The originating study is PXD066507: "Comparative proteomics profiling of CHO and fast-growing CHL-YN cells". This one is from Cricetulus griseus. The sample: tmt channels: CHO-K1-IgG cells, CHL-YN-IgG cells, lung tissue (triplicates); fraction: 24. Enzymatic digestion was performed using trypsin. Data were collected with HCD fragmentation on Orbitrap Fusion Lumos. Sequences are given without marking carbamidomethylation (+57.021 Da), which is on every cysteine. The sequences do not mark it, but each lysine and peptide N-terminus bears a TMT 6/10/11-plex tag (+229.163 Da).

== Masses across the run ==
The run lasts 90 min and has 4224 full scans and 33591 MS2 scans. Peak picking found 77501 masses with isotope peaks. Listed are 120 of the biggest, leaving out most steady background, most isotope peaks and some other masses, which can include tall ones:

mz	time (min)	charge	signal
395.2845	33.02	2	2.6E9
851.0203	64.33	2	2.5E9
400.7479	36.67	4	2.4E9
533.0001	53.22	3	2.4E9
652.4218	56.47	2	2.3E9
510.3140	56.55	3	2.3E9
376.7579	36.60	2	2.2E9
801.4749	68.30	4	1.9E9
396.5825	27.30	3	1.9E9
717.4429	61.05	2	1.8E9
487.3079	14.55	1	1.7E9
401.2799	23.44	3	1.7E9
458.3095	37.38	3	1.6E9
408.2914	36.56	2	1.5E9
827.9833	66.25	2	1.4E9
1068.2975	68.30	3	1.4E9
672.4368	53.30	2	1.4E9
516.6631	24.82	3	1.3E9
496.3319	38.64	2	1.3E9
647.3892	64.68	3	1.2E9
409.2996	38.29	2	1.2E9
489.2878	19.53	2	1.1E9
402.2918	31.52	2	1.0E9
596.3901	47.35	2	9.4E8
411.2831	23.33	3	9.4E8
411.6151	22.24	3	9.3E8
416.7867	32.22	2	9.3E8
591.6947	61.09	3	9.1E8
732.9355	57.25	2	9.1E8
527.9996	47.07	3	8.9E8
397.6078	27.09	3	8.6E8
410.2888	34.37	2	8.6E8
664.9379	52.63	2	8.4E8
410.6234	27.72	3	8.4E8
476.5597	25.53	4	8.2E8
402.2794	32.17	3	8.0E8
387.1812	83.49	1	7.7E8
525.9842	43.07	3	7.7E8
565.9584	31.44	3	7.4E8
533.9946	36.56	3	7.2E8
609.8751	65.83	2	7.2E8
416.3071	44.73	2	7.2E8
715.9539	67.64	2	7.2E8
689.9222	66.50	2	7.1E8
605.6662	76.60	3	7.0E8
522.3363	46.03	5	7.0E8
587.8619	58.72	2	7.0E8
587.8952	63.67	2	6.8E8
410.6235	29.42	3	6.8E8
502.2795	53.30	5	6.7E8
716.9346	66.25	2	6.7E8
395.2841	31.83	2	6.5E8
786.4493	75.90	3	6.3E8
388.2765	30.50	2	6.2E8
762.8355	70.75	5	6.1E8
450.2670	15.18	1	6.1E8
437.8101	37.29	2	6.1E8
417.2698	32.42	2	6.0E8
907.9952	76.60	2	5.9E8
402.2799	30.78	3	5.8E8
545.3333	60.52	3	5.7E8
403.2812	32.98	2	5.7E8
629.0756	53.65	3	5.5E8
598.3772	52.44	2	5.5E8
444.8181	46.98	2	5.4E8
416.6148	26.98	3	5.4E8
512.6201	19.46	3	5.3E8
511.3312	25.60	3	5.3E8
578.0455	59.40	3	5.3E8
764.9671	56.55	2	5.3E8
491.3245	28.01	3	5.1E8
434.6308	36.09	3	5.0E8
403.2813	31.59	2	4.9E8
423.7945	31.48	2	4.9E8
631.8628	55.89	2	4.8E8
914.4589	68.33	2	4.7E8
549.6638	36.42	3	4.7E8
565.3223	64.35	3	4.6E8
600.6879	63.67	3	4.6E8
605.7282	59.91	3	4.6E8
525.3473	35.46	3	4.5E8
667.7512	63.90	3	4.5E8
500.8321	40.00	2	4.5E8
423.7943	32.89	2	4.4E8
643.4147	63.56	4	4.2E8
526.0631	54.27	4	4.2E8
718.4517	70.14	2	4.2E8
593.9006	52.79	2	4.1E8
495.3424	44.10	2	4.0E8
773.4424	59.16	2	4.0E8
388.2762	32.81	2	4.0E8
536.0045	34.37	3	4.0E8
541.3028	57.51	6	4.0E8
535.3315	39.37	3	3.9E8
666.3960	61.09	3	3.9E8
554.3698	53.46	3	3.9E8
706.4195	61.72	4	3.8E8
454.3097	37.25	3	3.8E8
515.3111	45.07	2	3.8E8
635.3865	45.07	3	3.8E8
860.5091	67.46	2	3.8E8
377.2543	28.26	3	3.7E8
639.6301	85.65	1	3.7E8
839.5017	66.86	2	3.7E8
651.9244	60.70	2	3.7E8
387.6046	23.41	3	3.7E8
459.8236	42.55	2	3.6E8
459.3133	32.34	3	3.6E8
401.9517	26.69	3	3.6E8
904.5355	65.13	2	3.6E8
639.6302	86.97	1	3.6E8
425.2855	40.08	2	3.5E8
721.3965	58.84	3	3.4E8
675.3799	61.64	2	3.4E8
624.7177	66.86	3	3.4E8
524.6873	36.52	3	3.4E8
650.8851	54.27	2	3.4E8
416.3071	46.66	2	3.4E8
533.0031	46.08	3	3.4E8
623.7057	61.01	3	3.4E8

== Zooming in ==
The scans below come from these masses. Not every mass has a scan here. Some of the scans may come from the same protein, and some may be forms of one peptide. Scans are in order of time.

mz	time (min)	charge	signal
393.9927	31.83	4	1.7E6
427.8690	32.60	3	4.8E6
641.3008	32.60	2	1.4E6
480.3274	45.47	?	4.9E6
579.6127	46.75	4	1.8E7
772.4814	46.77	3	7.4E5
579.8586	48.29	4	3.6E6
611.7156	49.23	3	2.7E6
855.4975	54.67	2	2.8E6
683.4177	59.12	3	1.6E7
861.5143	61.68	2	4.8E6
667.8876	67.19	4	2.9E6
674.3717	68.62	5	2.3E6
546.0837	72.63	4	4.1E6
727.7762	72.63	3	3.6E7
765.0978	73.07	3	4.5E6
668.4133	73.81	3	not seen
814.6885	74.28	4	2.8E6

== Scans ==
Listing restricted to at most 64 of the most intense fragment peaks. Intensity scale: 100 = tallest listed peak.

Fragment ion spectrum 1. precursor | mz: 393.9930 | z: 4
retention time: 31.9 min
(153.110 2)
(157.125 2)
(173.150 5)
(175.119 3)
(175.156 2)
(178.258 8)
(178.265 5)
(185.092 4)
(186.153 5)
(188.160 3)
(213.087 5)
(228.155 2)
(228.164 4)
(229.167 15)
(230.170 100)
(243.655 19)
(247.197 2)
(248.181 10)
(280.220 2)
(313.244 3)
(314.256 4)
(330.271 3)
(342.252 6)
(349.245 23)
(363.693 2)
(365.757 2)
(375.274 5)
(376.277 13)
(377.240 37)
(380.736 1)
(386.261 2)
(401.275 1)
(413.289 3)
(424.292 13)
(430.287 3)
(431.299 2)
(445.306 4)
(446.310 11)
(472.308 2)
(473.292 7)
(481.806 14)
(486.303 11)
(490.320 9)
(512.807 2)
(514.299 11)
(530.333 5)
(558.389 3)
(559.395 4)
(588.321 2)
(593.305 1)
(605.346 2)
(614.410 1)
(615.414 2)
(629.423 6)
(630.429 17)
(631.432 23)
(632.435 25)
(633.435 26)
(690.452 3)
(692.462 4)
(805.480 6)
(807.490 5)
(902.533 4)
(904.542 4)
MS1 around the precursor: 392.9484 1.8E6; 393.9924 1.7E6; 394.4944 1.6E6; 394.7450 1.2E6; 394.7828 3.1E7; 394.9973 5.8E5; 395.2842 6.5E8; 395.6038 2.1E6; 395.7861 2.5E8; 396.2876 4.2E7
Peak assignments:
376.28,y1+
490.32,y2+
424.29,y3++
481.81,y4++
530.33,y5++
377.24,b1+
514.30,b2+
363.69,b4++
472.31,y2-H2O+
473.29,y2-NH3+
349.25,a1+
486.30,a2+
230.17,intact tag
Peptide: FHPDKNK (very strong, 99%)
Protein: DnaJ heat shock protein family (Hsp40) member B4 (Dnajb4, A0A098KXB5)

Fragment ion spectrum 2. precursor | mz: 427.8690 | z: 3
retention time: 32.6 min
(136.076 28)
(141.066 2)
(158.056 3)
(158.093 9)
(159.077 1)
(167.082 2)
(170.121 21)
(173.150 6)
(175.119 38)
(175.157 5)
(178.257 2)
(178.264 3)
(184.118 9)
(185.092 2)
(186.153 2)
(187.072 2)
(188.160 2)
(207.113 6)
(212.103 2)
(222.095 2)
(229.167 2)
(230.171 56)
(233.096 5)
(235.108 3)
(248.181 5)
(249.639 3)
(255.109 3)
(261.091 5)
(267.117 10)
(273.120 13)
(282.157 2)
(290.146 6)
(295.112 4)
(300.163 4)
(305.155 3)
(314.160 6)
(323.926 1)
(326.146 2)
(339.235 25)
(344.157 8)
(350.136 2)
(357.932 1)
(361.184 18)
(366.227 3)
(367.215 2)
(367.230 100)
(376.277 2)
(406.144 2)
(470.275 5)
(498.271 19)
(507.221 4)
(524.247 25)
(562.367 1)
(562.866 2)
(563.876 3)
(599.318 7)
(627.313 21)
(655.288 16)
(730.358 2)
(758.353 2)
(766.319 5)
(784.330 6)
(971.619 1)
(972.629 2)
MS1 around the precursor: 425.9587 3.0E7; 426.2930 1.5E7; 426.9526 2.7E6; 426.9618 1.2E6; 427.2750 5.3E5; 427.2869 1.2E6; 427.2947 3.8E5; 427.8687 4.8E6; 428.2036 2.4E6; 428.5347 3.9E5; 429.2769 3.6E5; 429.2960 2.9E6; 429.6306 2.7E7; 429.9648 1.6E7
Peak assignments:
175.12,y1+
290.15,y2+
361.18,y3+
524.25,y4+
655.29,y5+
784.33,y6+
367.23,b1+
184.12,b1++
498.27,b2+
249.64,b2++
627.31,b3+
314.16,b3++
758.35,b4+
158.09,y1-NH3+
273.12,y2-NH3+
344.16,y3-NH3+
507.22,y4-NH3+
766.32,y6-H2O+
305.16,b3-H2O++
339.24,a1+
470.28,a2+
599.32,a3+
730.36,a4+
159.08,internal AD-CO
187.07,internal AD
207.11,internal YA-CO
233.10,internal ME-CO
235.11,internal YA
261.09,internal ME
267.12,internal MY-CO
295.11,internal MY
350.14,internal YAD
136.08,Y immonium
230.17,intact tag
Peptide: HMEMYADR (very strong, 99%)
Protein: Acetyl-CoA carboxylase 1 (Acaca, A0A8C2N3F7)

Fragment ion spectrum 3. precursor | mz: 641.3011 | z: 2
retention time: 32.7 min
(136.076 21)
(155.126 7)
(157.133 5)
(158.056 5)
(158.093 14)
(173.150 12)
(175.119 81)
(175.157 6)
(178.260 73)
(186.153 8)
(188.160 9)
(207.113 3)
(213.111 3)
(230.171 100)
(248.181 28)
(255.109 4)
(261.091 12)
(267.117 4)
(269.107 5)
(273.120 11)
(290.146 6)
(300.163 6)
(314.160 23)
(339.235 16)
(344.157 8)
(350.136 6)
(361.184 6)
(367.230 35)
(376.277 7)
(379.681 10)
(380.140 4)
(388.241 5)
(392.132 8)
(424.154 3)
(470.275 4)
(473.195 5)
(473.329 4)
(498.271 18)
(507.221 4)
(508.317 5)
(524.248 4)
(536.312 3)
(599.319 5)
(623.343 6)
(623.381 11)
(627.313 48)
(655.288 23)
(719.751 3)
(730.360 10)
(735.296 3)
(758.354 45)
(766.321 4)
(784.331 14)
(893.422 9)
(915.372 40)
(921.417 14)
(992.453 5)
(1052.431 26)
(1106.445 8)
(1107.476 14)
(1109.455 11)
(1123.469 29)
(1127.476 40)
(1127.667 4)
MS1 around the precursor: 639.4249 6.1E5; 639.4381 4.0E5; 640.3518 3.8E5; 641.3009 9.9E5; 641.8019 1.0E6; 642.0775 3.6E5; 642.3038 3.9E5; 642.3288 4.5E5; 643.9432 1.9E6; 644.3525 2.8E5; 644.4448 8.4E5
The same neutral mass as scan 2, in a different charge state and at about the same time. The peaks in common include scan 2's b3+, b4+, y1+, y2+, y3+, y4+, y5+ and y6+.
Peak assignments:
175.12,y1+
290.15,y2+
361.18,y3+
524.25,y4+
655.29,y5+
784.33,y6+
915.37,y7+
367.23,b1+
498.27,b2+
627.31,b3+
758.35,b4+
379.68,b4++
921.42,b5+
992.45,b6+
1107.48,b7+
158.09,y1-NH3+
273.12,y2-NH3+
344.16,y3-NH3+
507.22,y4-NH3+
766.32,y6-H2O+
339.24,a1+
470.28,a2+
599.32,a3+
730.36,a4+
893.42,a5+
261.09,internal ME
350.14,internal YAD
392.13,internal MEM
424.15,internal EMY
136.08,Y immonium
230.17,intact tag
Peptide: HMEMYADR (very strong, 99%)
Protein: Acetyl-CoA carboxylase 1 (Acaca, A0A8C2N3F7)

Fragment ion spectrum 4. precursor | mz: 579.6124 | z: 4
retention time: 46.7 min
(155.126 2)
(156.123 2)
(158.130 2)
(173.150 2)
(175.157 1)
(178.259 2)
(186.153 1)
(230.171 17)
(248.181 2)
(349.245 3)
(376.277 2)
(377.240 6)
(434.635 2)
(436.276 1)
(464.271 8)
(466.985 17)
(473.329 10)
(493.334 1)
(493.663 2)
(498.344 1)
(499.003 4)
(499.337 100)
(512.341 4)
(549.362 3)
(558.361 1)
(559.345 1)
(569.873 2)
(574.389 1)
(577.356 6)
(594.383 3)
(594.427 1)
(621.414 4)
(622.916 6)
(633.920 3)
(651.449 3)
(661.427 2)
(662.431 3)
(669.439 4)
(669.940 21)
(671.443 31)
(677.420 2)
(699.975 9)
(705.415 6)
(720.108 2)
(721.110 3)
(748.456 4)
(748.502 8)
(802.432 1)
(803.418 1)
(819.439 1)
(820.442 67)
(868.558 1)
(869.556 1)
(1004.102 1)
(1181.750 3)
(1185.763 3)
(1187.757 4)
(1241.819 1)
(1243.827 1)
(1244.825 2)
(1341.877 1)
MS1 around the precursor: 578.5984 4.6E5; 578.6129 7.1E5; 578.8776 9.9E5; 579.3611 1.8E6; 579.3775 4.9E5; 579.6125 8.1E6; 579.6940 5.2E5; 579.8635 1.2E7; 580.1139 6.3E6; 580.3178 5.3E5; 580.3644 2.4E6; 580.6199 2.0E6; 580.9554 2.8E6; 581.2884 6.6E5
Peak assignments:
376.28,y1+
473.33,y2+
594.43,y4++
651.45,y5++
434.64,y5+++
699.98,y6++
466.99,y6+++
748.50,y7++
499.34,y7+++
377.24,b1+
464.27,b2+
577.36,b3+
705.42,b4+
820.44,b5+
559.35,b3-H2O+
802.43,b5-H2O+
803.42,b5-NH3+
349.25,a1+
436.28,a2+
549.36,a3+
677.42,a4+
230.17,intact tag
Peptide: FSLQDPPNKKPK (very strong, 99%)
Protein: UDP-glucose 6-dehydrogenase (LOC100770435, A0A8C2MC28)

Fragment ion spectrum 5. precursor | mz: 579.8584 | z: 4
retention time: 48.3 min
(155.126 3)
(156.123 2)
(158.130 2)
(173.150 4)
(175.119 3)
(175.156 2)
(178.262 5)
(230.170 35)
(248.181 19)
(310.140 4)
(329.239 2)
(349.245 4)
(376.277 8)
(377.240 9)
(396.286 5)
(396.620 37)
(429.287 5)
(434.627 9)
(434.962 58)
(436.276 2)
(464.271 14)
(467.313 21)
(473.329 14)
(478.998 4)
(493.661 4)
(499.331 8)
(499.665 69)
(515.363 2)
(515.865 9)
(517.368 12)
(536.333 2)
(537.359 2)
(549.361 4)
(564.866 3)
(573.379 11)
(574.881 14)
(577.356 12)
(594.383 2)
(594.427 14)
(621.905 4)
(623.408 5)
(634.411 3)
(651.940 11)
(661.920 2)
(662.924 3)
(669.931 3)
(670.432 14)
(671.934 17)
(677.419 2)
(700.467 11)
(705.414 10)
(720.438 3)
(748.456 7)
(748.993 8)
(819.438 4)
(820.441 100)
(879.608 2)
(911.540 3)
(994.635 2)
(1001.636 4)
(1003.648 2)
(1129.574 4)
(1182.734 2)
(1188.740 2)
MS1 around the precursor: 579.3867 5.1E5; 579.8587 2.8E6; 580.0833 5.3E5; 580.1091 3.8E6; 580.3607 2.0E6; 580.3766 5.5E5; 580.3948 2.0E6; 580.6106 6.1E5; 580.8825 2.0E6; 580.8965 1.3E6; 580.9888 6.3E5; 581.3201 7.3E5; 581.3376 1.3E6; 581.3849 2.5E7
Relative to scan 4, the neutral mass is about 0.98 Da heavier. Shared peaks include scan 4's b1+, b2+, b3+, b4+, b5+, y1+, y2+ and y4++. Moved by the same mass, divided by the ion's charge: that scan's y5++ to 651.94, y5+++ to 434.96, y6++ to 700.47, y6+++ to 467.31, y7++ to 748.99.
Peak assignments:
376.28,y1+
473.33,y2+
594.43,y4++
396.62,y4+++
651.94,y5++
434.96,y5+++
700.47,y6++
467.31,y6+++
748.99,y7++
499.67,y7+++
377.24,b1+
464.27,b2+
577.36,b3+
705.41,b4+
820.44,b5+
1129.57,b8+
349.25,a1+
436.28,a2+
549.36,a3+
677.42,a4+
310.14,internal DPP
230.17,intact tag
Peptide: FSLQDPPN(deam)KKPK (very strong, 99%)
Protein: UDP-glucose 6-dehydrogenase (LOC100770435, A0A8C2MC28)

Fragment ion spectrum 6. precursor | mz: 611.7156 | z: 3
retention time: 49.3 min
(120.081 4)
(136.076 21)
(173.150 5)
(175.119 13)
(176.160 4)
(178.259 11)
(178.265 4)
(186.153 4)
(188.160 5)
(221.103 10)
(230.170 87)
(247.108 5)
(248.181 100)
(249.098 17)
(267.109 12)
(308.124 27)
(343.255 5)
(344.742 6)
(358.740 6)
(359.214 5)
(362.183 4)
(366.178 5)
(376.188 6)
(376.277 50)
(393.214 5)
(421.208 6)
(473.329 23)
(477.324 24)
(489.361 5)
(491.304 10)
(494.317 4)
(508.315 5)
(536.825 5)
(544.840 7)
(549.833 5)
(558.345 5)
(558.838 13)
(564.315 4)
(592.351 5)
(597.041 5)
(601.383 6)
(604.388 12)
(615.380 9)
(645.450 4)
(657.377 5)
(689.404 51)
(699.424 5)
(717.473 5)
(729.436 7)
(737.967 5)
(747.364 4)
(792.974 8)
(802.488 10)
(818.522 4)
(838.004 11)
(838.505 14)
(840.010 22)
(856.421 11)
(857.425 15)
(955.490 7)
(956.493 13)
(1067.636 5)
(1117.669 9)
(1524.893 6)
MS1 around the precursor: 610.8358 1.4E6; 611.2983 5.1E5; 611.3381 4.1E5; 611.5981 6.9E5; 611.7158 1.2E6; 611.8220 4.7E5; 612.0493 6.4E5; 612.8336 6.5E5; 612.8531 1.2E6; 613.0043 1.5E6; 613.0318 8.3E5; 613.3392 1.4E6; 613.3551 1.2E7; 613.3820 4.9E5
Peak assignments:
376.28,y1+
491.30,y2+
604.39,y3+
717.47,y4+
818.52,y5+
1117.67,y8+
737.97,y9++
359.21,b1+
358.74,b2++
508.32,b5++
558.84,b6++
615.38,b7++
729.44,b9++
549.83,b6-H2O++
230.17,intact tag
Peptide: EKPTTTLLDK (very strong, 99%)
Protein: Interleukin enhancer-binding factor 3 isoform X1 (Ilf3, A0A9J7FV24)

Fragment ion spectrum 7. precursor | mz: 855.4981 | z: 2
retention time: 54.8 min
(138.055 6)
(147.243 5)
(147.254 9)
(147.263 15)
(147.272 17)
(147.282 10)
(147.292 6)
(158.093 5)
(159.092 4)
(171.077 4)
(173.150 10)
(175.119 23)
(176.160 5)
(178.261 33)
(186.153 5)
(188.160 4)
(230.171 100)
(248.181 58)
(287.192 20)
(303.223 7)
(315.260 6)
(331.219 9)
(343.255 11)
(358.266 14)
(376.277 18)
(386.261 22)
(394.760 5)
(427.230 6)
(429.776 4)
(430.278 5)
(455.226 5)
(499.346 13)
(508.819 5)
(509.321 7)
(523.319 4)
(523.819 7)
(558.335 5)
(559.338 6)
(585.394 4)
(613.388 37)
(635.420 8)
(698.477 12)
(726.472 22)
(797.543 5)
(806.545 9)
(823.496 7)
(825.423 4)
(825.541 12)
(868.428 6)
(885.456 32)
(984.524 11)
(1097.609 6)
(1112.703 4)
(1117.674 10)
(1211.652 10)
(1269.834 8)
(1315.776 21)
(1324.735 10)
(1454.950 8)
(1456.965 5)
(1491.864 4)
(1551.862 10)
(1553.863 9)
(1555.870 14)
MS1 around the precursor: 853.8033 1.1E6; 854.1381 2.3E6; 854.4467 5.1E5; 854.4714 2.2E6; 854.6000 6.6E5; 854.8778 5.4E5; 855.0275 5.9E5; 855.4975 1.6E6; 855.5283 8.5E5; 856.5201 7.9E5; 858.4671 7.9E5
Peak assignments:
175.12,y1+
885.46,y10+
984.52,y11+
1097.61,y12+
1211.65,y13+
1324.74,y14+
287.19,b1+
386.26,b2+
499.35,b3+
613.39,b4+
726.47,b5+
825.54,b6+
158.09,y1-NH3+
868.43,y10-NH3+
358.27,a2+
585.39,a4+
698.48,a5+
797.54,a6+
455.23,internal PGSGGV
230.17,intact tag
Peptide: GVINIVPGSGGVAGQR (strong, 90%)
Protein: 10-formyltetrahydrofolate dehydrogenase (Aldh1l2, A0A9J7J4M4)

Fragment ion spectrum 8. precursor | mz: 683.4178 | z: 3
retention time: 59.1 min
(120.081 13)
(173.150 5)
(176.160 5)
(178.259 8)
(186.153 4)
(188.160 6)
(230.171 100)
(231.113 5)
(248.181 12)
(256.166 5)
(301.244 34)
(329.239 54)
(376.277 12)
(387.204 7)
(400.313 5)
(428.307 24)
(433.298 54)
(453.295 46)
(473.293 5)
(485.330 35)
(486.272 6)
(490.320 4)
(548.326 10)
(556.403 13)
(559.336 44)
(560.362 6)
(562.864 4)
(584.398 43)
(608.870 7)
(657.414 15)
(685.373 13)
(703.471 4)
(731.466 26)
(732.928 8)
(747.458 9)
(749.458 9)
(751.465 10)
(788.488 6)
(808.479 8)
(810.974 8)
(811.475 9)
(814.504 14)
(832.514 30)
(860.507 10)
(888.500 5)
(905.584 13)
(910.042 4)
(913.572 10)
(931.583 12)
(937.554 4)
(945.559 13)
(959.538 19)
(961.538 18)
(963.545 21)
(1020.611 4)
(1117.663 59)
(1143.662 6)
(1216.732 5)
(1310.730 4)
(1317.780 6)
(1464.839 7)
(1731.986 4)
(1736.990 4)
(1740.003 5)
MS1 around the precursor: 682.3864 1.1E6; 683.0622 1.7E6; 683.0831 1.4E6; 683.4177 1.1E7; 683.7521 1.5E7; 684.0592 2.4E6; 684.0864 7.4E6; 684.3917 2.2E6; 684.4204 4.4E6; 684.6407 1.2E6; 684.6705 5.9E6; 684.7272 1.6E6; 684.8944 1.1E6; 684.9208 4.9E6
Peak assignments:
376.28,y1+
433.30,y2+
548.33,y3+
905.58,y4+
453.30,y4++
1020.61,y5+
1117.66,y6+
559.34,y6++
1216.73,y7+
608.87,y7++
1317.78,y8+
1464.84,y9+
732.93,y9++
810.97,y11++
860.51,y12++
329.24,b1+
428.31,b2+
485.33,b3+
584.40,b4+
731.47,b5+
832.51,b6+
931.58,b7+
1143.66,b9+
808.48,b11++
814.50,b6-H2O+
913.57,b7-H2O+
301.24,a1+
400.31,a2+
556.40,a4+
703.47,a5+
256.17,internal VGV
473.29,internal DK
685.37,internal PDKD
120.08,F immonium
230.17,intact tag
811.48,y11++ M+1
Peptide: VVGVFTVPDKDGK (very strong, 99%)
Protein: 10-formyltetrahydrofolate dehydrogenase (Aldh1l2, A0A9J7J4M4)

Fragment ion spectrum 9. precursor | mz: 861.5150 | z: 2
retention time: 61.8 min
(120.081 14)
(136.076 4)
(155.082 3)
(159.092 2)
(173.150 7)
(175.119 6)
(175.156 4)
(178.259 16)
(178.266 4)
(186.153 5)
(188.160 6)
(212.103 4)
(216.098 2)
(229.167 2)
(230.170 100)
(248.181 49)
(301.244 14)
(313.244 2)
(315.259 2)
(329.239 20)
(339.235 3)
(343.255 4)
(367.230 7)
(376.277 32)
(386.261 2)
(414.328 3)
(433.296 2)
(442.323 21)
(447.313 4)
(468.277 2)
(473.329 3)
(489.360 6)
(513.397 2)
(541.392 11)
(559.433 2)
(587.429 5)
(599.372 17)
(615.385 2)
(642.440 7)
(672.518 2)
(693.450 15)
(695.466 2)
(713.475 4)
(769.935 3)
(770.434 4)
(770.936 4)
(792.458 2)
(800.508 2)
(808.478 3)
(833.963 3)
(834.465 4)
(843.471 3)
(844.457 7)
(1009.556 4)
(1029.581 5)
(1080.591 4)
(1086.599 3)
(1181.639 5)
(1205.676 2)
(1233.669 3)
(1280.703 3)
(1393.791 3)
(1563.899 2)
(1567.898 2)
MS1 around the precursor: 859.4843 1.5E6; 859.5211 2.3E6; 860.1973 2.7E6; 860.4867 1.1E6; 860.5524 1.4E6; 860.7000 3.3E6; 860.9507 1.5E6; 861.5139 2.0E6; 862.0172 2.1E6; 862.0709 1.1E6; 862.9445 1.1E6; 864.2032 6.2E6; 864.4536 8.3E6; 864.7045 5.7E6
Peak assignments:
376.28,y1+
489.36,y2+
693.45,y4+
808.48,y5+
1009.56,y7+
1080.59,y8+
1181.64,y9+
1280.70,y10+
1393.79,y11+
329.24,b1+
442.32,b2+
541.39,b3+
642.44,b4+
713.48,b5+
800.51,b6+
1029.58,b8+
1086.60,b9+
1233.67,b10+
695.47,b5-H2O+
301.24,a1+
414.33,a2+
513.40,a3+
1205.68,a10+
120.08,F immonium
230.17,intact tag
Peptide: VLVTASNDGFIK (very strong, 99%)
Protein: p21-activated protein kinase-interacting protein 1 (Pak1ip1, G3HST8)

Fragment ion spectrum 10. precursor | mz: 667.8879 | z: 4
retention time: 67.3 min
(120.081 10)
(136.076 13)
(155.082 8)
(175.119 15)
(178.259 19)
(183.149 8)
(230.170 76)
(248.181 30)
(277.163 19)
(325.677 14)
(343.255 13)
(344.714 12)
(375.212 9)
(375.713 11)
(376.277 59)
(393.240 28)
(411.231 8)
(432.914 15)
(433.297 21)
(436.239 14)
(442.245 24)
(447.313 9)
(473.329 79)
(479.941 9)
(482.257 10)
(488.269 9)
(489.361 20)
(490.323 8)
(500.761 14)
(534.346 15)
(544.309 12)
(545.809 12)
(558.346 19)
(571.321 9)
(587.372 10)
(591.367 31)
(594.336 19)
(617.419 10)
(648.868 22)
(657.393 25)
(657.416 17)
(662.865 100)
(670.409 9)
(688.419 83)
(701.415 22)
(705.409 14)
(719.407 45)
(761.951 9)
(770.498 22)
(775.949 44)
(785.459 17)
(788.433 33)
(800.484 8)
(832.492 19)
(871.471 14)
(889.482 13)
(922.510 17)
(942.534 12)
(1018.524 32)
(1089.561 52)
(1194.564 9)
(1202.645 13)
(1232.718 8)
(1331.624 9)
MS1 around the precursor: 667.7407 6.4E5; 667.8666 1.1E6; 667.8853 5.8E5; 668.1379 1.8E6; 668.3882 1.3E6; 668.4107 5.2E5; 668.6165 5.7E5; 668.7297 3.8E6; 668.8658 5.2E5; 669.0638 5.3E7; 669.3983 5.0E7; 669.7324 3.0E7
Peak assignments:
376.28,y1+
433.30,y2+
534.35,y3+
591.37,y4+
688.42,y5+
344.71,y5++
393.24,y6++
490.32,b2+
545.81,b7++
594.34,b8++
662.87,b9++
442.25,b9+++
719.41,b10++
479.94,b10+++
775.95,b11++
832.49,b12++
942.53,b14++
670.41,y5-H2O+
155.08,internal GP
120.08,F immonium
136.08,Y immonium
230.17,intact tag
Peptide: FISEDRLPHLLLYGPPGTGK (very strong, 98%)
Protein: Activator 1 subunit 5 (I79_001208, G3GU57)

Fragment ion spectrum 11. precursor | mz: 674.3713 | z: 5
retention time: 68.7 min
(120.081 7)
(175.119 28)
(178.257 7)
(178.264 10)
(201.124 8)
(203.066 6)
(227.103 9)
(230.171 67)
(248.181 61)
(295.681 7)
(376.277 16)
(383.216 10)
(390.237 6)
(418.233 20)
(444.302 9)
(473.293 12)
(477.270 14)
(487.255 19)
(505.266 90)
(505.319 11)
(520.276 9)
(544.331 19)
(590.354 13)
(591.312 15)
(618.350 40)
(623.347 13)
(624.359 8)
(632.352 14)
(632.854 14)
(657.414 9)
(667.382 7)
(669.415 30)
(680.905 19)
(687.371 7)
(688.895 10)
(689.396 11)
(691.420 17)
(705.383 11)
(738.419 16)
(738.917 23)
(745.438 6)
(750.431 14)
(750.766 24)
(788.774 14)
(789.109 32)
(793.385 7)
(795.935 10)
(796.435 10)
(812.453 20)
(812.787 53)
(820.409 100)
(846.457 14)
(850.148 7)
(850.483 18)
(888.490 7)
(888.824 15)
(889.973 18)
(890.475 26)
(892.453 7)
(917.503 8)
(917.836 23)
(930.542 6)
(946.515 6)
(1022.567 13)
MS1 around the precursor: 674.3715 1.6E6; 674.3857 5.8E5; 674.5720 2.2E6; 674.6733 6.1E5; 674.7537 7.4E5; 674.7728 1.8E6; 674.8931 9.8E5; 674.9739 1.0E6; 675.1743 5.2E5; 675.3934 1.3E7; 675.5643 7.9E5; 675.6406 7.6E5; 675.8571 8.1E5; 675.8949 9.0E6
Peak assignments: no assignments
Peptide: unidentified

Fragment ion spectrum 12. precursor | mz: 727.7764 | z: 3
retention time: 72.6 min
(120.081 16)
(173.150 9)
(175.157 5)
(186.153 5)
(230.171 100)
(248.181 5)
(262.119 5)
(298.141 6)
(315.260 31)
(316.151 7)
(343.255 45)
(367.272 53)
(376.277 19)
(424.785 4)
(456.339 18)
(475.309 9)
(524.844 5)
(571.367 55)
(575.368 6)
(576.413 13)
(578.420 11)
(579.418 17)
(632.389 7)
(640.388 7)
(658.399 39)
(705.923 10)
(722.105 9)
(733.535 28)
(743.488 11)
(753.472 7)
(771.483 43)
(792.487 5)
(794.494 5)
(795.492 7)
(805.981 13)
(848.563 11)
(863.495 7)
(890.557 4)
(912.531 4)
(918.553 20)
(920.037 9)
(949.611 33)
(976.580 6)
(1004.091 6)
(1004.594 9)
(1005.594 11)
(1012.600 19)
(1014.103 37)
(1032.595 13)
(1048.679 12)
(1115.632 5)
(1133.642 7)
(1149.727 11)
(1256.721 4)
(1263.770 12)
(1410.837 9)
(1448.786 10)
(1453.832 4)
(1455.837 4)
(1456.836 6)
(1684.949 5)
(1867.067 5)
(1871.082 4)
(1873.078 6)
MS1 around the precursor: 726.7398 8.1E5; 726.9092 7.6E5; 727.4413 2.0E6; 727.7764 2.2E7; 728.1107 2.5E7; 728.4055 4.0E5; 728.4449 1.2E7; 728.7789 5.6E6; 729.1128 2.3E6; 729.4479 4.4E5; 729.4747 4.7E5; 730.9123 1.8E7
Peak assignments:
376.28,y1+
733.54,y2+
367.27,y2++
848.56,y3+
424.79,y3++
949.61,y4+
475.31,y4++
1048.68,y5+
524.84,y5++
1149.73,y6+
575.37,y6++
1263.77,y7+
632.39,y7++
1410.84,y8+
705.92,y8++
805.98,y10++
863.50,y11++
920.04,y12++
343.26,b1+
456.34,b2+
571.37,b3+
658.40,b4+
771.48,b5+
918.55,b6+
1032.60,b7+
1133.64,b8+
1448.79,b11+
640.39,b4-H2O+
753.47,b5-H2O+
1115.63,b8-H2O+
315.26,a1+
743.49,a5+
890.56,a6+
1004.59,a7+
722.11,prec-NH3+++
262.12,internal FN
298.14,internal IDS-H2O
316.15,internal IDS
120.08,F immonium
230.17,intact tag
1005.59,a7+ M+1
Peptide: IIDSLFNTVTDKK (very strong, 99%)
Protein: UDP-glucose 6-dehydrogenase (LOC100770435, A0A8C2MC28)

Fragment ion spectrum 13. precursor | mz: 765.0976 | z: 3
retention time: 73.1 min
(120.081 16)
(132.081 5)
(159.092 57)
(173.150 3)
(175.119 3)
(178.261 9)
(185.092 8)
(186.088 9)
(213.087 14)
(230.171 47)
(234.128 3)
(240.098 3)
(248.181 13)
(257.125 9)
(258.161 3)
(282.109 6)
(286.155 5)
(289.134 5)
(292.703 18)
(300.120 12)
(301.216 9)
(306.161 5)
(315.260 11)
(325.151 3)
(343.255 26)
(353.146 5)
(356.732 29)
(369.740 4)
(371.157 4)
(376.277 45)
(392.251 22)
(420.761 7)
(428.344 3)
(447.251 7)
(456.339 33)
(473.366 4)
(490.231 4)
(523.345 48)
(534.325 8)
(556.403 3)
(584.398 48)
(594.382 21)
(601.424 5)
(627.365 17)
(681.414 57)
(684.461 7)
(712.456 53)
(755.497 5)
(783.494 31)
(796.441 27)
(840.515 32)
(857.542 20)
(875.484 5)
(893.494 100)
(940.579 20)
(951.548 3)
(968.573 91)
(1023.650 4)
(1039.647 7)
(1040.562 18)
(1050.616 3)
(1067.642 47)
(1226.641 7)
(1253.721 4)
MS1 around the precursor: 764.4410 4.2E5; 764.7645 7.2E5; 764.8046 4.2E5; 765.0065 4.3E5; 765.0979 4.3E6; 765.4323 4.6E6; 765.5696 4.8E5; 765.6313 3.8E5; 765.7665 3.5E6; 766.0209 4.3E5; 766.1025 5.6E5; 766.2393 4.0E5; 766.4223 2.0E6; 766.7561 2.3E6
Peak assignments:
376.28,y1+
523.35,y2+
594.38,y3+
681.41,y4+
796.44,y5+
893.49,y6+
447.25,y6++
1040.56,y7+
1226.64,y8+
343.26,b1+
456.34,b2+
584.40,b3+
712.46,b4+
783.49,b5+
840.52,b6+
968.57,b7+
1067.64,b8+
1253.72,b9+
875.48,y6-H2O+
951.55,b7-NH3+
1050.62,b8-NH3+
315.26,a1+
428.34,a2+
556.40,a3+
684.46,a4+
755.50,a5+
940.58,a7+
1039.65,a8+
185.09,internal PD-CO
186.09,internal GQ
213.09,internal PD
257.13,internal QQ
258.16,internal VW-CO
282.11,internal PDS-H2O
286.16,internal VW
300.12,internal PDS
371.16,internal PDSA
120.08,F immonium
159.09,W immonium
230.17,intact tag
Peptide: IIQQAGQVWFPDSAFK (very strong, 99%)
Protein: Acetyl-CoA carboxylase 1 (Acaca, A0A8C2N3F7)

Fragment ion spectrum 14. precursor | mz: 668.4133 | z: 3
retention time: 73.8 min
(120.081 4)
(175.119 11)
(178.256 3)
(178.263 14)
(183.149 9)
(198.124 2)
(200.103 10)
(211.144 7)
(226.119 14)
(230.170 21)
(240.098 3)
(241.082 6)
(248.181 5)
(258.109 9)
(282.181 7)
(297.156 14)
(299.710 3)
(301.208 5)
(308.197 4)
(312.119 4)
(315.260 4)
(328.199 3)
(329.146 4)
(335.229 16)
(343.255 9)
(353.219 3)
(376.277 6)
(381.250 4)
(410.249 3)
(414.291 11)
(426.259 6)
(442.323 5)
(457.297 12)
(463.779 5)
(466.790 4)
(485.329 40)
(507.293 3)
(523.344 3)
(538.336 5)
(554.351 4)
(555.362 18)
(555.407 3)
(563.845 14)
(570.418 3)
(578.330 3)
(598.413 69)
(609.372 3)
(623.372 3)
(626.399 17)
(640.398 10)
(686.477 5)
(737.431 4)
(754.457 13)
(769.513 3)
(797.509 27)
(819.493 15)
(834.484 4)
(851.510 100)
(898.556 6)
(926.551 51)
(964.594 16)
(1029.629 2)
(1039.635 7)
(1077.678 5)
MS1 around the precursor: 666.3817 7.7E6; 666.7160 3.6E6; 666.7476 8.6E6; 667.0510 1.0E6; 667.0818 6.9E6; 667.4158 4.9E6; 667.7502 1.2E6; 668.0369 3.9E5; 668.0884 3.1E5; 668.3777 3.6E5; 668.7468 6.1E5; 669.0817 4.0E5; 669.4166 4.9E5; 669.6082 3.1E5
Peak assignments:
175.12,y1+
555.36,y5+
626.40,y6+
754.46,y7+
851.51,y8+
426.26,y8++
964.59,y9+
1077.68,y10+
301.21,b1+
414.29,b2+
485.33,b3+
598.41,b4+
797.51,b6+
926.55,b7+
1039.64,b8+
328.20,y3-NH3+
538.34,y5-NH3+
609.37,y6-NH3+
737.43,y7-NH3+
834.48,y8-NH3+
570.42,a4+
769.51,a6+
898.56,a7+
183.15,internal LP-CO
198.12,internal PQ-CO
200.10,internal AQ
211.14,internal LP
226.12,internal PQ
240.10,internal QE-H2O
258.11,internal QE
282.18,internal API
297.16,internal PQA
329.15,internal AQE
353.22,internal APIA
381.25,internal PIAV
507.29,internal PQAPI
578.33,internal PQAPIA
230.17,intact tag
Peptide: ALALAQEILPQAPIAVR (very strong, 99%)
Protein: Enoyl Coenzyme A hydratase domain containing 2 (Echdc2, A0A8C2LEG9)

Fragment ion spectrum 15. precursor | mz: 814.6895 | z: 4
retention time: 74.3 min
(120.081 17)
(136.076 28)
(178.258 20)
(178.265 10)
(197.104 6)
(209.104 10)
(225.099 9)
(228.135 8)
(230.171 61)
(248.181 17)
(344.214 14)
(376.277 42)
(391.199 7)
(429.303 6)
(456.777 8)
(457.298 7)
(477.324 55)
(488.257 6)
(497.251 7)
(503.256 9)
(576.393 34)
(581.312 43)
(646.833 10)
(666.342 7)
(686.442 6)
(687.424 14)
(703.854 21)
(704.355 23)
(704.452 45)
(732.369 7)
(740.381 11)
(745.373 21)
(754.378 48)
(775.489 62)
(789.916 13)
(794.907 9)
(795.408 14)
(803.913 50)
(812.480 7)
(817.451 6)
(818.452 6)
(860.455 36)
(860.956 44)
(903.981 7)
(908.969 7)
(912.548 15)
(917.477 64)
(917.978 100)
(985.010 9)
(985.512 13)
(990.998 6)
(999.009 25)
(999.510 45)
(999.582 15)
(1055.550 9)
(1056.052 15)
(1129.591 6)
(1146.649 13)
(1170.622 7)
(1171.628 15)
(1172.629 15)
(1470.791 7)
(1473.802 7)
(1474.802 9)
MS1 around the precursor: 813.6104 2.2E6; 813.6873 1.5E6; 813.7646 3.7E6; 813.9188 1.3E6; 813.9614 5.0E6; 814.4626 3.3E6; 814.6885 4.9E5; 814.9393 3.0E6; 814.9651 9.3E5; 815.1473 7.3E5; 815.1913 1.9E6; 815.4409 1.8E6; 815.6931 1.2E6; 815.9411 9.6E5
Peak assignments:
376.28,y1+
477.32,y2+
576.39,y3+
704.45,y4+
775.49,y5+
912.55,y6+
456.78,y6++
999.58,y7+
1146.65,y8+
488.26,b2+
581.31,b6++
646.83,b7++
703.85,b8++
754.38,b9++
803.91,b10++
860.46,b11++
917.48,b12++
999.01,b13++
1055.55,b14++
686.44,y4-H2O+
687.42,y4-NH3+
344.21,y4-NH3++
745.37,b9-H2O++
794.91,b10-H2O++
908.97,b12-NH3++
197.10,internal SH-CO
209.10,internal HA
225.10,internal SH
228.14,internal LN
391.20,internal LNY
120.08,F immonium
136.08,Y immonium
230.17,intact tag
704.36,b8++ M+1
795.41,b10-H2O++ M+1
860.96,b11++ M+1
917.98,b12++ M+1
999.51,b13++ M+1
1056.05,b14++ M+1
Peptide: EENKSDMNTVLNYIFSHAQVTK (very strong, 99%)
Protein: Acetyl-CoA carboxylase 1 (Acaca, A0A8C2N3F7)

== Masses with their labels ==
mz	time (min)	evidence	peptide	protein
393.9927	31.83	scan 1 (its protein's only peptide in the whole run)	FHPDKNK	Dnajb4 (rests on one peptide)
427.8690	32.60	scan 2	HMEMYADR	Acaca
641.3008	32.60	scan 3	HMEMYADR	Acaca
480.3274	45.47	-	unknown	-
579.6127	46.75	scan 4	FSLQDPPNKKPK	UDP-glucose 6-dehydrogenase (A0A8C2MC28)
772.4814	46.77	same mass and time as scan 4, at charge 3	FSLQDPPNKKPK	UDP-glucose 6-dehydrogenase (A0A8C2MC28)
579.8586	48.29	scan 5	FSLQDPPN(deam)KKPK	UDP-glucose 6-dehydrogenase (A0A8C2MC28)
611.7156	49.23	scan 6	EKPTTTLLDK	Ilf3
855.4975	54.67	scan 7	GVINIVPGSGGVAGQR	Aldh1l2
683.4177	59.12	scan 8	VVGVFTVPDKDGK	Aldh1l2
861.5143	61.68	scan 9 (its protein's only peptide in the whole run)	VLVTASNDGFIK	Pak1ip1 (rests on one peptide)
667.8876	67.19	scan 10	FISEDRLPHLLLYGPPGTGK	Activator 1 subunit 5 (G3GU57)
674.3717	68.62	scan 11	unknown	-
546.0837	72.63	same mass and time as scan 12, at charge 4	IIDSLFNTVTDKK	UDP-glucose 6-dehydrogenase (A0A8C2MC28)
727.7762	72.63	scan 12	IIDSLFNTVTDKK	UDP-glucose 6-dehydrogenase (A0A8C2MC28)
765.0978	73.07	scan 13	IIQQAGQVWFPDSAFK	Acaca
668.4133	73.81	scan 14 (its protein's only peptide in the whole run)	ALALAQEILPQAPIAVR	Echdc2 (rests on one peptide)
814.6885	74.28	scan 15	EENKSDMNTVLNYIFSHAQVTK	Acaca

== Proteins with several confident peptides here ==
- Scans 2, 3, 13 and 15: 3 peptides of Acetyl-CoA carboxylase 1 (Acaca, A0A8C2N3F7). These scans cover residues 1053-1074, 2048-2063 and 2142-2149 of its 2384 residues.
- Scans 4, 5 and 12: 2 peptides of UDP-glucose 6-dehydrogenase (LOC100770435, A0A8C2MC28). These scans cover residues 318-330 and 481-492 of its 493 residues.
- Scans 7 and 8: 2 peptides of 10-formyltetrahydrofolate dehydrogenase (Aldh1l2, A0A9J7J4M4). These scans cover residues 48-60 and 642-657 of its 923 residues.